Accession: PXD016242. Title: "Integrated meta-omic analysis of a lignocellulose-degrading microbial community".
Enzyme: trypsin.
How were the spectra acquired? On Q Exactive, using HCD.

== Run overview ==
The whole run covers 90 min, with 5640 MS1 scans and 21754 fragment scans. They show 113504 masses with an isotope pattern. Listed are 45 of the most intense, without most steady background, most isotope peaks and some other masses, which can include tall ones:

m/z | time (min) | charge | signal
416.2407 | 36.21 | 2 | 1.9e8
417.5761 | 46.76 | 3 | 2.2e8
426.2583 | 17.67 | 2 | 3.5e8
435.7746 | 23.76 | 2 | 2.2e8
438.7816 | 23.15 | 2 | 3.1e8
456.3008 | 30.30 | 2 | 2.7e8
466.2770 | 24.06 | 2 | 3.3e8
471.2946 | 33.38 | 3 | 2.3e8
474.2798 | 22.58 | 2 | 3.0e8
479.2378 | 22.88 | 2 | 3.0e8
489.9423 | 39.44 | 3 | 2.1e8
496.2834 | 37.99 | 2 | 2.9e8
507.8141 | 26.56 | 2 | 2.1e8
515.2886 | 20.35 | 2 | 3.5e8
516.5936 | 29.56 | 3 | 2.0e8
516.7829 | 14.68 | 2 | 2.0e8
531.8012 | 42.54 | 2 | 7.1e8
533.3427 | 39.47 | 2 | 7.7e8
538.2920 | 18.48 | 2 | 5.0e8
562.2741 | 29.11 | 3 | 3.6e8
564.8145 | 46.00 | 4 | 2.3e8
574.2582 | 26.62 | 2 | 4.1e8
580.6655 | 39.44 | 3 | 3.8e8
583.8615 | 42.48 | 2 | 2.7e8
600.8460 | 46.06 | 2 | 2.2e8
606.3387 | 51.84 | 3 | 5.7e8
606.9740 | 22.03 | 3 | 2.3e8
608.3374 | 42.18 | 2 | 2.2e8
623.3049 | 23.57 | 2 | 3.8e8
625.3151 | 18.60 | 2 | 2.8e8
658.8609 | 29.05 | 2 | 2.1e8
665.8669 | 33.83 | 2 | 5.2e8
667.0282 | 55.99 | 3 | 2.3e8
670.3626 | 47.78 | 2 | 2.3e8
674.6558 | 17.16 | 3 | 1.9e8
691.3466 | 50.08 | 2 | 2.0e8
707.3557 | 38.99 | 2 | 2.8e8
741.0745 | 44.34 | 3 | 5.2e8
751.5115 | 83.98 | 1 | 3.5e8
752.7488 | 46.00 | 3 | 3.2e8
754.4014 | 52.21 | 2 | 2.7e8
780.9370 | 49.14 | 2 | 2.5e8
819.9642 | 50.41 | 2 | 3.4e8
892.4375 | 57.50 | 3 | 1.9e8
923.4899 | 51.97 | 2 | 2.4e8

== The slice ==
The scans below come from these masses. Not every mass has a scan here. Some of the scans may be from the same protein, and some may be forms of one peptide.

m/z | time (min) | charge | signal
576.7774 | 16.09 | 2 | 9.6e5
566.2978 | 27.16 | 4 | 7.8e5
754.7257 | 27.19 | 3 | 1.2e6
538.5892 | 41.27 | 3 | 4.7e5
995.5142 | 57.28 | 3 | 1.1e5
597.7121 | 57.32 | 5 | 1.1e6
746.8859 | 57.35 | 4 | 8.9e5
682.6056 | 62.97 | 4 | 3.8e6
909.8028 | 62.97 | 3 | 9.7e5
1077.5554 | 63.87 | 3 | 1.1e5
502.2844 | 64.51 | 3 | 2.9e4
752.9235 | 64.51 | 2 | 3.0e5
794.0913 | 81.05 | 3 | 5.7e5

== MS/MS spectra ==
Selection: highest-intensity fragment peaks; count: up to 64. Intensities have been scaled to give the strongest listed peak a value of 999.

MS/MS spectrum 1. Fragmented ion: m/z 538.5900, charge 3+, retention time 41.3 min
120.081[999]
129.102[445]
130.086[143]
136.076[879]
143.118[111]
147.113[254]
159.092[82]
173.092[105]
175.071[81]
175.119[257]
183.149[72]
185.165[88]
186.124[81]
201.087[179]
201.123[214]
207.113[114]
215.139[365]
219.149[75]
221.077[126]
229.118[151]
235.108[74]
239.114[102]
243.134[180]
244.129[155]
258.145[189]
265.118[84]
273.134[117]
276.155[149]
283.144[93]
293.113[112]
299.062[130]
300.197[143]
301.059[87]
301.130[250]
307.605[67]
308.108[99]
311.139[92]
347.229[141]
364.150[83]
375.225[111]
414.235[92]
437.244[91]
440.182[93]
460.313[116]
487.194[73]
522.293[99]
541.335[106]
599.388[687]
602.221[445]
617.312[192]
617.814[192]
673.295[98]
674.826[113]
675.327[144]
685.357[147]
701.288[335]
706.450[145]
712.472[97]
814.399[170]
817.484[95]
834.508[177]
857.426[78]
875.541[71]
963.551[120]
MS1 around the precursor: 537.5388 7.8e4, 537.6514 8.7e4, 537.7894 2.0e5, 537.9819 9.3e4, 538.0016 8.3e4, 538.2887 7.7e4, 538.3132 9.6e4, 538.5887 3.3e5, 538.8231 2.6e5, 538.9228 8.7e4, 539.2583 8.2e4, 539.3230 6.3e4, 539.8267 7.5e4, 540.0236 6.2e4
Putative peptide: HYADDVVEYFVQ(deam)K
Confidence: 0.99
Fragment matches:
120.081[999] = F immonium
129.102[445] = y1-H2O
130.086[143] = y1-NH3
136.076[879] = Y immonium
143.118[111] = none
147.113[254] = y1
159.092[82] = none
173.092[105] = none
175.071[81] = none
175.119[257] = none
183.149[72] = none
185.165[88] = none
186.124[81] = none
201.087[179] = none
201.123[214] = none
207.113[114] = none
215.139[365] = none
219.149[75] = none
221.077[126] = none
229.118[151] = none
235.108[74] = none
239.114[102] = none
243.134[180] = none
244.129[155] = none
258.145[189] = y2-H2O
265.118[84] = none
273.134[117] = a2
276.155[149] = y2
283.144[93] = none
293.113[112] = none
299.062[130] = none
300.197[143] = none
301.059[87] = none
301.130[250] = b2
307.605[67] = none
308.108[99] = none
311.139[92] = none
347.229[141] = none
364.150[83] = none
375.225[111] = y3
414.235[92] = none
437.244[91] = none
440.182[93] = internal EYF
460.313[116] = none
487.194[73] = b4
522.293[99] = y4
541.335[106] = none
599.388[687] = none
602.221[445] = b5
617.312[192] = none
617.814[192] = none
673.295[98] = a6
674.826[113] = none
675.327[144] = none
685.357[147] = y5
701.288[335] = b6
706.450[145] = none
712.472[97] = none
814.399[170] = y6
817.484[95] = none
834.508[177] = none
857.426[78] = none
875.541[71] = none
963.551[120] = none

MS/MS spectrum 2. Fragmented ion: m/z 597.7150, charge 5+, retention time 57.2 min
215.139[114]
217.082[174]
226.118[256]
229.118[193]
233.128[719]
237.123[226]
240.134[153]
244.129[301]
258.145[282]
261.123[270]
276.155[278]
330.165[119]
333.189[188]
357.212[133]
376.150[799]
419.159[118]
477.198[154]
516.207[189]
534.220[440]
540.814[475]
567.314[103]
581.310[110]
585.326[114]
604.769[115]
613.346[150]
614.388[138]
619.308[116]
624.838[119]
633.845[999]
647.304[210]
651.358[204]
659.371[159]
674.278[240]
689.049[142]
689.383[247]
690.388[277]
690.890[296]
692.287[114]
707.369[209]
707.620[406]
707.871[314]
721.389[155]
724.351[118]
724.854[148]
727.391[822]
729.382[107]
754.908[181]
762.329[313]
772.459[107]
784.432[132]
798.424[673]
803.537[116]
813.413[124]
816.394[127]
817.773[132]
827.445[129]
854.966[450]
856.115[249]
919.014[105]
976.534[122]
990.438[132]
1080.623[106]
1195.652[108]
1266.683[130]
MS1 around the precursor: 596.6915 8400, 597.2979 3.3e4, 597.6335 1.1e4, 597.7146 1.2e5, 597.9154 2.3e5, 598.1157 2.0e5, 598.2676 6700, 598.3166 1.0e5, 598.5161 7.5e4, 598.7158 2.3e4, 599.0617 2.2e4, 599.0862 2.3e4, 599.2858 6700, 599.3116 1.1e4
Putative peptide: GTPYDTGLDLDKLSEIADYFRPLKEK
Confidence: 0.99
Fragment matches:
215.139[114] = none
217.082[174] = internal DT
226.118[256] = none
229.118[193] = internal LD
233.128[719] = internal PY-CO
237.123[226] = none
240.134[153] = none
244.129[301] = internal DK
258.145[282] = y2-H2O
261.123[270] = internal PY
276.155[278] = y2
330.165[119] = internal LSE
333.189[188] = none
357.212[133] = internal LDK
376.150[799] = internal PYD
419.159[118] = none
477.198[154] = internal TPYD
516.207[189] = b5-H2O
534.220[440] = b5
540.814[475] = y8++
567.314[103] = none
581.310[110] = none
585.326[114] = none
604.769[115] = none
613.346[150] = none
614.388[138] = y5
619.308[116] = none
624.838[119] = y10-H2O++
633.845[999] = y10++
647.304[210] = internal PYDTGL
651.358[204] = y16+++
659.371[159] = none
674.278[240] = b7-H2O
689.049[142] = y17+++
689.383[247] = y17+++ 13C
690.388[277] = y11++
690.890[296] = y11++ 13C
692.287[114] = b7
707.369[209] = none
707.620[406] = none
707.871[314] = none
721.389[155] = none
724.351[118] = none
724.854[148] = none
727.391[822] = y18+++
729.382[107] = none
754.908[181] = y12++
762.329[313] = none
772.459[107] = none
784.432[132] = none
798.424[673] = y13++
803.537[116] = none
813.413[124] = none
816.394[127] = none
817.773[132] = y21+++
827.445[129] = none
854.966[450] = y14++
856.115[249] = y22+++
919.014[105] = y15++
976.534[122] = y16++
990.438[132] = none
1080.623[106] = y8
1195.652[108] = y9
1266.683[130] = y10

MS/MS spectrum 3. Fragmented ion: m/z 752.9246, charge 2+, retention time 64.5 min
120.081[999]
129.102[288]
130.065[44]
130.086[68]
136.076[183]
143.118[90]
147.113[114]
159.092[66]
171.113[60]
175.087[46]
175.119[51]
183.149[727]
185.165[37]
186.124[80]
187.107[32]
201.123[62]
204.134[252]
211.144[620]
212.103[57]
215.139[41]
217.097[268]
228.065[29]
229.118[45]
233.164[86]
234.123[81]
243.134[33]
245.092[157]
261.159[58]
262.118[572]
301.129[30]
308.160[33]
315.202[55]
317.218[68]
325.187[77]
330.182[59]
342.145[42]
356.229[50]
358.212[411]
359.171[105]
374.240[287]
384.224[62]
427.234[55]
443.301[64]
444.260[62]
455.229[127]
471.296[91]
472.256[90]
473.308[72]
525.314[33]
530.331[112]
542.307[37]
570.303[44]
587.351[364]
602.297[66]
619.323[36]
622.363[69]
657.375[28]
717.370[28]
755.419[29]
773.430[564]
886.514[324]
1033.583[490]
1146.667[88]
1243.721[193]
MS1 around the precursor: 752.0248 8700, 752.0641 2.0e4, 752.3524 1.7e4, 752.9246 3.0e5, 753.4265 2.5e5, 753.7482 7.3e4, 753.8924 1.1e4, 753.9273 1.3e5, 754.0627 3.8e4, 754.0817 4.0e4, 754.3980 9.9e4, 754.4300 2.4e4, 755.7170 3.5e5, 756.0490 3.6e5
Putative peptide: FNPLFIWGGVGLGK
Confidence: 0.99
Fragment matches:
120.081[999] = F immonium
129.102[288] = y1-H2O
130.065[44] = none
130.086[68] = y1-NH3
136.076[183] = none
143.118[90] = internal GL-CO
147.113[114] = y1
159.092[66] = W immonium
171.113[60] = internal GL
175.087[46] = none
175.119[51] = none
183.149[727] = internal PL-CO
185.165[37] = none
186.124[80] = y2-H2O
187.107[32] = y2-NH3
201.123[62] = none
204.134[252] = y2
211.144[620] = internal PL
212.103[57] = internal NP
215.139[41] = none
217.097[268] = none
228.065[29] = none
229.118[45] = none
233.164[86] = internal LF-CO
234.123[81] = a2
243.134[33] = none
245.092[157] = b2-NH3
261.159[58] = internal LF
262.118[572] = b2
301.129[30] = internal WGG
308.160[33] = none
315.202[55] = none
317.218[68] = y3
325.187[77] = internal NPL
330.182[59] = none
342.145[42] = b3-NH3
356.229[50] = y4-H2O
358.212[411] = internal PLF
359.171[105] = b3
374.240[287] = y4
384.224[62] = none
427.234[55] = none
443.301[64] = none
444.260[62] = a4
455.229[127] = b4-NH3
471.296[91] = internal PLFI
472.256[90] = b4
473.308[72] = y5
525.314[33] = none
530.331[112] = y6
542.307[37] = none
570.303[44] = none
587.351[364] = y7
602.297[66] = b5-NH3
619.323[36] = b5
622.363[69] = y12++
657.375[28] = internal PLFIW
717.370[28] = none
755.419[29] = none
773.430[564] = y8
886.514[324] = y9
1033.583[490] = y10
1146.667[88] = y11
1243.721[193] = y12

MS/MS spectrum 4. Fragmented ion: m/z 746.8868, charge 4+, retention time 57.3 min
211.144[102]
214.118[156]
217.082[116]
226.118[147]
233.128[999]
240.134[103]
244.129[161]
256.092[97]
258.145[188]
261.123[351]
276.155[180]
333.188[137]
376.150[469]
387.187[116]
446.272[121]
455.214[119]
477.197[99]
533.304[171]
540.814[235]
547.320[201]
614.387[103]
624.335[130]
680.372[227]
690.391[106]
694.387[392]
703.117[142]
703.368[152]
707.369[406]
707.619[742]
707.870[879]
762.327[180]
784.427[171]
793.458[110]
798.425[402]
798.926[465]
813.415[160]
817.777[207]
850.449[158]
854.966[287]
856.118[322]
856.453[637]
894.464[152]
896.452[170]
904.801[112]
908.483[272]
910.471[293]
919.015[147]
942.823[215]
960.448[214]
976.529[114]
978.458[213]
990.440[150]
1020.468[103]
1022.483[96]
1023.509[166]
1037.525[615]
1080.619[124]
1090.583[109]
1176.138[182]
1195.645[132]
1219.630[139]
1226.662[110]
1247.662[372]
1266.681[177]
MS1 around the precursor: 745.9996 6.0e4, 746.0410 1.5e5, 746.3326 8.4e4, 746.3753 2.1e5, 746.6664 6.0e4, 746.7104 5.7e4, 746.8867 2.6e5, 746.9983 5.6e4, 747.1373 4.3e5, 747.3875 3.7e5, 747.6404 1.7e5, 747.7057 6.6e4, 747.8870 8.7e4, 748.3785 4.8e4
Same neutral mass as scan 2, at another charge and at about the same time. Recurring here: scan 2's y10, y11++, y13++, y14++, y15++, y16++, y21+++ and y22+++.
Putative peptide: GTPYDTGLDLDKLSEIADYFRPLKEK
Confidence: 0.99
Fragment matches:
211.144[102] = none
214.118[156] = none
217.082[116] = none
226.118[147] = none
233.128[999] = none
240.134[103] = none
244.129[161] = none
256.092[97] = none
258.145[188] = y2-H2O
261.123[351] = none
276.155[180] = y2
333.188[137] = none
376.150[469] = internal PYD
387.187[116] = internal DTGL
446.272[121] = none
455.214[119] = none
477.197[99] = internal TPYD
533.304[171] = none
540.814[235] = y8++
547.320[201] = none
614.387[103] = y5
624.335[130] = none
680.372[227] = none
690.391[106] = y11++
694.387[392] = none
703.117[142] = none
703.368[152] = none
707.369[406] = y24++++
707.619[742] = y24++++ 13C
707.870[879] = y24++++ 13C2
762.327[180] = none
784.427[171] = none
793.458[110] = none
798.425[402] = y13++
798.926[465] = y13++ 13C
813.415[160] = none
817.777[207] = y21+++
850.449[158] = none
854.966[287] = y14++
856.118[322] = y22+++
856.453[637] = y22+++ 13C
894.464[152] = none
896.452[170] = none
904.801[112] = none
908.483[272] = none
910.471[293] = y23+++
919.015[147] = y15++
942.823[215] = y24+++
960.448[214] = none
976.529[114] = y16++
978.458[213] = none
990.440[150] = none
1020.468[103] = none
1022.483[96] = none
1023.509[166] = none
1037.525[615] = none
1080.619[124] = y8
1090.583[109] = y18++
1176.138[182] = none
1195.645[132] = y9
1219.630[139] = none
1226.662[110] = none
1247.662[372] = none
1266.681[177] = y10

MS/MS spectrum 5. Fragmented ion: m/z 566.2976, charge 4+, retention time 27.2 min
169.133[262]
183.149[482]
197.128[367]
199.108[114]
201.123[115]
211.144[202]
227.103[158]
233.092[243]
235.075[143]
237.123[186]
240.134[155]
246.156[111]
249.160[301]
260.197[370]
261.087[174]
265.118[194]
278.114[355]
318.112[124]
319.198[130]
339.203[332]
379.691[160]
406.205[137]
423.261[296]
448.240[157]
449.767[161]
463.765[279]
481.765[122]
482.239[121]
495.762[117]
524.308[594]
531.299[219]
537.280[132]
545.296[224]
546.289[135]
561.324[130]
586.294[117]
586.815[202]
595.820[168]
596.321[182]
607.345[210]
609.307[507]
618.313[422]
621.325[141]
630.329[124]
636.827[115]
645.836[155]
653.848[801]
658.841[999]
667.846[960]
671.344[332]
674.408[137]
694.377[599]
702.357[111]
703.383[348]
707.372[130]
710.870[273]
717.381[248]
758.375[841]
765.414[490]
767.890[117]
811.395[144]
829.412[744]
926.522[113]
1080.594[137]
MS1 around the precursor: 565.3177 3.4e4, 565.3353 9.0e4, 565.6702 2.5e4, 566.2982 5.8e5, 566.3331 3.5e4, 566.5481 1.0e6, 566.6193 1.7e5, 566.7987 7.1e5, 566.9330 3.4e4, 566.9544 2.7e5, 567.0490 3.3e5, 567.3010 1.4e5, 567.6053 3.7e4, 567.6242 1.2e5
Putative peptide: VPIQLHTHYTSGVASM(ox)TYLK
Confidence: 0.99
Fragment matches:
169.133[262] = a2
183.149[482] = internal PI-CO
197.128[367] = b2
199.108[114] = none
201.123[115] = none
211.144[202] = internal PI
227.103[158] = none
233.092[243] = none
235.075[143] = internal SM(ox)
237.123[186] = internal YT-CO
240.134[155] = none
246.156[111] = none
249.160[301] = none
260.197[370] = y2
261.087[174] = none
265.118[194] = internal YT
278.114[355] = none
318.112[124] = none
319.198[130] = none
339.203[332] = internal PIQ
379.691[160] = y6++
406.205[137] = y7-H2O++
423.261[296] = y3
448.240[157] = none
449.767[161] = none
463.765[279] = b8++
481.765[122] = none
482.239[121] = none
495.762[117] = none
524.308[594] = y4
531.299[219] = none
537.280[132] = none
545.296[224] = b9++
546.289[135] = none
561.324[130] = none
586.294[117] = none
586.815[202] = b10-H2O++
595.820[168] = b10++
596.321[182] = b10++ 13C
607.345[210] = y5-CH4SO
609.307[507] = none
618.313[422] = none
621.325[141] = none
630.329[124] = b11-H2O++
636.827[115] = none
645.836[155] = none
653.848[801] = none
658.841[999] = b12-H2O++
667.846[960] = b12++
671.344[332] = y5
674.408[137] = none
694.377[599] = y6-CH4SO
702.357[111] = none
703.383[348] = none
707.372[130] = none
710.870[273] = none
717.381[248] = b13++
758.375[841] = y6
765.414[490] = y7-CH4SO
767.890[117] = none
811.395[144] = y7-H2O
829.412[744] = y7
926.522[113] = b8
1080.594[137] = none

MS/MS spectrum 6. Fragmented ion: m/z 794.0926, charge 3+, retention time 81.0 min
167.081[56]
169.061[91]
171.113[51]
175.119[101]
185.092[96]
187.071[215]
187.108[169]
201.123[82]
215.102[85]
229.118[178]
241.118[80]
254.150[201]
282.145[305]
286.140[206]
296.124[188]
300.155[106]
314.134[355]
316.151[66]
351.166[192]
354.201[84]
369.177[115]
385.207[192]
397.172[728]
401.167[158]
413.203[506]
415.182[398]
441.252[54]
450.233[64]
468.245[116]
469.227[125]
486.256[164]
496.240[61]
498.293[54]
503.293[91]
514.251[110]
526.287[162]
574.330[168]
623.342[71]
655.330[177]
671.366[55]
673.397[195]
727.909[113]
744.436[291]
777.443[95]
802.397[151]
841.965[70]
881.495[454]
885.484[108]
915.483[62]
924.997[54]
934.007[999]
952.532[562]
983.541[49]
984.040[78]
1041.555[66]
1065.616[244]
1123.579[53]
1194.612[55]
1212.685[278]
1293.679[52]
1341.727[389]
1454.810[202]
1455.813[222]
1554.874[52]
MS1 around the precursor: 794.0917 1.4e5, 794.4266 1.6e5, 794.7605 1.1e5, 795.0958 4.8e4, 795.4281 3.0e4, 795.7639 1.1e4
Putative peptide: EGLDVPSEVIEFIAHAVATNIR
Confidence: 0.99
Fragment matches:
167.081[56] = internal PS-H2O
169.061[91] = b2-H2O
171.113[51] = internal GL
175.119[101] = y1
185.092[96] = internal PS
187.071[215] = b2
187.108[169] = internal DV-CO
201.123[82] = internal LD-CO
215.102[85] = internal DV
229.118[178] = internal LD
241.118[80] = none
254.150[201] = none
282.145[305] = b3-H2O
286.140[206] = internal GLD
296.124[188] = internal PSE-H2O
300.155[106] = b3
314.134[355] = internal PSE
316.151[66] = internal SEV
351.166[192] = none
354.201[84] = none
369.177[115] = none
385.207[192] = internal GLDV
397.172[728] = b4-H2O
401.167[158] = none
413.203[506] = internal VPSE
415.182[398] = b4
441.252[54] = y8++
450.233[64] = none
468.245[116] = none
469.227[125] = none
486.256[164] = a5
496.240[61] = b5-H2O
498.293[54] = none
503.293[91] = y4
514.251[110] = b5
526.287[162] = internal PSEVI
574.330[168] = y5
623.342[71] = none
655.330[177] = internal PSEVIE
671.366[55] = y12++
673.397[195] = y6
727.909[113] = y13++
744.436[291] = y7
777.443[95] = y14++
802.397[151] = none
841.965[70] = y15++
881.495[454] = y8
885.484[108] = y16++
915.483[62] = none
924.997[54] = y17-H2O++
934.007[999] = y17++
952.532[562] = y9
983.541[49] = y18++
984.040[78] = y18++ 13C
1041.555[66] = none
1065.616[244] = y10
1123.579[53] = none
1194.612[55] = none
1212.685[278] = y11
1293.679[52] = none
1341.727[389] = y12
1454.810[202] = y13
1455.813[222] = y13 13C
1554.874[52] = none

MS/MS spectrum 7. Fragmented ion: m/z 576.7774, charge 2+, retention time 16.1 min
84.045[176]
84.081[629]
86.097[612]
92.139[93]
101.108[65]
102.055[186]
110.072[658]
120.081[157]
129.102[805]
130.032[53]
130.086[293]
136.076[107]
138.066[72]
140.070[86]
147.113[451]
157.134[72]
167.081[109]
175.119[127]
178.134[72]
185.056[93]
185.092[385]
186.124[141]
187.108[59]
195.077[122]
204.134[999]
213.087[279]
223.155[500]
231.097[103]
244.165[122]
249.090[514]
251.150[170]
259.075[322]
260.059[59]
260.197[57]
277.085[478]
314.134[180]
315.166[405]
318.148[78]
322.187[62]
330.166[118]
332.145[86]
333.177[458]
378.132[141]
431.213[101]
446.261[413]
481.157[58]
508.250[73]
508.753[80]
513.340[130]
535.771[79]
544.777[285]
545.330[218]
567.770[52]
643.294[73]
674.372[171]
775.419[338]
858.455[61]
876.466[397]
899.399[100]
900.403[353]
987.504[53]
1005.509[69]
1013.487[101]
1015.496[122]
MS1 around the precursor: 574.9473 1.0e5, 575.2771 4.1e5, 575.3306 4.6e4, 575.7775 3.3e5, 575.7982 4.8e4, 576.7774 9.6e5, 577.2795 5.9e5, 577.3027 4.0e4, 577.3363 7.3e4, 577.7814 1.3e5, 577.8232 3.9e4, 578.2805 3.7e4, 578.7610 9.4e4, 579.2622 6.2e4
Putative peptide: M(ox)ETTEVIEGK
Confidence: 0.99
Fragment matches:
84.045[176] = E-H2O immonium
84.081[629] = K-NH3 immonium
86.097[612] = L/I immonium
92.139[93] = none
101.108[65] = K immonium
102.055[186] = E immonium
110.072[658] = none
120.081[157] = none
129.102[805] = y1-H2O
130.032[53] = none
130.086[293] = y1-NH3
136.076[107] = none
138.066[72] = none
140.070[86] = none
147.113[451] = y1
157.134[72] = none
167.081[109] = none
175.119[127] = none
178.134[72] = none
185.056[93] = none
185.092[385] = none
186.124[141] = y2-H2O
187.108[59] = y2-NH3
195.077[122] = none
204.134[999] = y2
213.087[279] = b2-CH4SO
223.155[500] = none
231.097[103] = internal ET
244.165[122] = none
249.090[514] = a2
251.150[170] = none
259.075[322] = b2-H2O
260.059[59] = none
260.197[57] = none
277.085[478] = b2
314.134[180] = b3-CH4SO
315.166[405] = y3-H2O
318.148[78] = none
322.187[62] = none
330.166[118] = internal TEV
332.145[86] = internal ETT
333.177[458] = y3
378.132[141] = b3
431.213[101] = internal TTEV
446.261[413] = y4
481.157[58] = none
508.250[73] = none
508.753[80] = none
513.340[130] = none
535.771[79] = none
544.777[285] = prec-CH4SO++
545.330[218] = y5
567.770[52] = prec-H2O++
643.294[73] = b6-CH4SO
674.372[171] = y6
775.419[338] = y7
858.455[61] = y8-H2O
876.466[397] = y8
899.399[100] = none
900.403[353] = none
987.504[53] = y9-H2O
1005.509[69] = y9
1013.487[101] = none
1015.496[122] = none

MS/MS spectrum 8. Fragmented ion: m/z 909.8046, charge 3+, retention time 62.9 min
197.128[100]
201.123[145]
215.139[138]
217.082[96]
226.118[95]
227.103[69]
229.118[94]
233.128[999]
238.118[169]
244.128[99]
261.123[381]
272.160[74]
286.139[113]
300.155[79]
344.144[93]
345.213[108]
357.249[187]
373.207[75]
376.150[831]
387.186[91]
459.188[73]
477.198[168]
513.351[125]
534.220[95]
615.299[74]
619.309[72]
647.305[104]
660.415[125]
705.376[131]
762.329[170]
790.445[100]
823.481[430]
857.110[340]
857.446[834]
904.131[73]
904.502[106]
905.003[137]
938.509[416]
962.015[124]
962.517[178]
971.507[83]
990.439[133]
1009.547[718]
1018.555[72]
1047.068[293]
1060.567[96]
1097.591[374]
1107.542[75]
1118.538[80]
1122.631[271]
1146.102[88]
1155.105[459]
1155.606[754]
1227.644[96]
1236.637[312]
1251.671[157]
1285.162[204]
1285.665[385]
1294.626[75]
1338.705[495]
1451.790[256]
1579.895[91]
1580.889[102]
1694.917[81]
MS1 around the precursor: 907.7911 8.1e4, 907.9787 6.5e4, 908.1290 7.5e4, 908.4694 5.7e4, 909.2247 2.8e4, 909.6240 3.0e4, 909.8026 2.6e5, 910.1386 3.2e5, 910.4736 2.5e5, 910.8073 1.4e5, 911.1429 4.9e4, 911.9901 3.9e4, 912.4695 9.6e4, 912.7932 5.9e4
Compared with scan 4, the neutral mass is about 257.13 Da lighter. Shifted by that mass, divided by the ion's charge: that scan's y8 to 823.481 (y6 here), y9 to 938.509 (y7 here), y10 to 1009.547 (y8 here), y15++ to 790.445 (y13++ here), y18++ to 962.015 (y16++ here).
Putative peptide: GTPYDTGLDLDKLSEIADYFRPLK
Confidence: 0.99
Fragment matches:
197.128[100] = none
201.123[145] = internal LS
215.139[138] = none
217.082[96] = internal DT
226.118[95] = none
227.103[69] = none
229.118[94] = internal LD
233.128[999] = internal PY-CO
238.118[169] = b3-H2O
244.128[99] = internal DK
261.123[381] = internal PY
272.160[74] = internal TGL
286.139[113] = internal GLD
300.155[79] = internal IAD
344.144[93] = internal DLD
345.213[108] = none
357.249[187] = y3
373.207[75] = none
376.150[831] = internal PYD
387.186[91] = internal DTGL
459.188[73] = none
477.198[168] = internal TPYD
513.351[125] = y4
534.220[95] = b5
615.299[74] = none
619.309[72] = none
647.305[104] = internal PYDTGL
660.415[125] = y5
705.376[131] = none
762.329[170] = none
790.445[100] = y13++
823.481[430] = y6
857.110[340] = y22+++
857.446[834] = y22+++ 13C
904.131[73] = prec-NH3+++
904.502[106] = y15++
905.003[137] = y15++ 13C
938.509[416] = y7
962.015[124] = y16++
962.517[178] = y16++ 13C
971.507[83] = none
990.439[133] = none
1009.547[718] = y8
1018.555[72] = y17++
1047.068[293] = y18++
1060.567[96] = none
1097.591[374] = y19++
1107.542[75] = none
1118.538[80] = none
1122.631[271] = y9
1146.102[88] = y20-H2O++
1155.105[459] = y20++
1155.606[754] = y20++ 13C
1227.644[96] = none
1236.637[312] = y21++
1251.671[157] = y10
1285.162[204] = y22++
1285.665[385] = y22++ 13C
1294.626[75] = none
1338.705[495] = y11
1451.790[256] = y12
1579.895[91] = y13
1580.889[102] = y13 13C
1694.917[81] = y14

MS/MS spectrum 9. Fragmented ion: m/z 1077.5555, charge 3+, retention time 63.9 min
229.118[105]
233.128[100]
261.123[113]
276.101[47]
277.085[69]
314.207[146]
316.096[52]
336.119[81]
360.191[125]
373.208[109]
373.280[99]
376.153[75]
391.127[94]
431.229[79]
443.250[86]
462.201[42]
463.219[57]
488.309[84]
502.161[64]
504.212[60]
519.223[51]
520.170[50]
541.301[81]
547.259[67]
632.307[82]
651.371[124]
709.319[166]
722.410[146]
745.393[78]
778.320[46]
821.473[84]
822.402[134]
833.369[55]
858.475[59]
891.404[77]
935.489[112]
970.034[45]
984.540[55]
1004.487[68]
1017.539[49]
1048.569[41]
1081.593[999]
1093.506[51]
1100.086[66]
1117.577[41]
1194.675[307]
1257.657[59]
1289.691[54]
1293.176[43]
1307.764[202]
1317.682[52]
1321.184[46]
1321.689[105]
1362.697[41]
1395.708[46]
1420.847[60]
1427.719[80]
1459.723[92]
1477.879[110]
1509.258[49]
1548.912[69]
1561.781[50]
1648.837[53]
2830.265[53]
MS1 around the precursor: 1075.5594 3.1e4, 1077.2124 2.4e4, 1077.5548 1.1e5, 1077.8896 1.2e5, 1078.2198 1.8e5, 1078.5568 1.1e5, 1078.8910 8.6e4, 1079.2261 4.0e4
Putative peptide: TLVEM(ox)GADSIC(cam)VKDM(ox)AGLLLPYVAYDLIK
Confidence: 0.99
Fragment matches:
229.118[105] = internal VE
233.128[100] = internal PY-CO
261.123[113] = internal PY
276.101[47] = internal M(ox)GA
277.085[69] = internal EM(ox)
314.207[146] = b3
316.096[52] = none
336.119[81] = none
360.191[125] = internal PYV
373.208[109] = none
373.280[99] = y3
376.153[75] = internal VEM(ox)
391.127[94] = internal M(ox)GAD
431.229[79] = internal PYVA
443.250[86] = b4
462.201[42] = internal KDM(ox)A
463.219[57] = internal AYDL
488.309[84] = y4
502.161[64] = none
504.212[60] = none
519.223[51] = none
520.170[50] = none
541.301[81] = y9++
547.259[67] = none
632.307[82] = none
651.371[124] = y5
709.319[166] = internal PYVAYD
722.410[146] = y6
745.393[78] = none
778.320[46] = none
821.473[84] = y7
822.402[134] = none
833.369[55] = b8
858.475[59] = none
891.404[77] = none
935.489[112] = none
970.034[45] = y17++
984.540[55] = y8
1004.487[68] = none
1017.539[49] = none
1048.569[41] = none
1081.593[999] = y9
1093.506[51] = none
1100.086[66] = none
1117.577[41] = none
1194.675[307] = y10
1257.657[59] = none
1289.691[54] = none
1293.176[43] = none
1307.764[202] = y11
1317.682[52] = none
1321.184[46] = y24++
1321.689[105] = y24++ 13C
1362.697[41] = none
1395.708[46] = none
1420.847[60] = y12
1427.719[80] = none
1459.723[92] = none
1477.879[110] = y13
1509.258[49] = none
1548.912[69] = y14
1561.781[50] = none
1648.837[53] = none
2830.265[53] = none

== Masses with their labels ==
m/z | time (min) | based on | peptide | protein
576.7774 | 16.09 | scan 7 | M(ox)ETTEVIEGK | fwdF
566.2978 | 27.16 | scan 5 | VPIQLHTHYTSGVASM(ox)TYLK | Conserved carboxylase region (A3DDA7)
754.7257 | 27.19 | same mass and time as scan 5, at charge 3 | VPIQLHTHYTSGVASM(ox)TYLK | Conserved carboxylase region (A3DDA7)
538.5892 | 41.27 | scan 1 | HYADDVVEYFVQ(deam)K | Conserved carboxylase region (A3DDA7)
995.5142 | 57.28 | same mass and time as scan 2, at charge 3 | GTPYDTGLDLDKLSEIADYFRPLKEK | Conserved carboxylase region (A3DDA7)
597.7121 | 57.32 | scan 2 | GTPYDTGLDLDKLSEIADYFRPLKEK | Conserved carboxylase region (A3DDA7)
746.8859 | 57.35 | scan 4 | GTPYDTGLDLDKLSEIADYFRPLKEK | Conserved carboxylase region (A3DDA7)
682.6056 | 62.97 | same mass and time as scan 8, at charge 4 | GTPYDTGLDLDKLSEIADYFRPLK | Conserved carboxylase region (A3DDA7)
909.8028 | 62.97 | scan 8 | GTPYDTGLDLDKLSEIADYFRPLK | Conserved carboxylase region (A3DDA7)
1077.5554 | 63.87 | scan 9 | TLVEM(ox)GADSIC(cam)VKDM(ox)AGLLLPYVAYDLIK | Conserved carboxylase region (A3DDA7)
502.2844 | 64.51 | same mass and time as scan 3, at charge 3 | FNPLFIWGGVGLGK | dnaA
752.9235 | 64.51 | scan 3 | FNPLFIWGGVGLGK | dnaA
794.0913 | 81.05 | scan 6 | EGLDVPSEVIEFIAHAVATNIR | dnaA

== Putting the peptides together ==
- Scans 1, 2, 4, 5, 8 and 9: 5 peptides of Conserved carboxylase region (Cthe_0701, A3DDA7, Acetivibrio thermocellus). These scans cover residues 92-104, 162-190, 198-217 and 251-276 of its 465 residues.
- Scans 3 and 6: 2 peptides of Chromosomal replication initiator protein DnaA (dnaA, B5Y6N7, Coprothermobacter proteolyticus). These scans cover residues 239-252 and 388-409 of its 543 residues.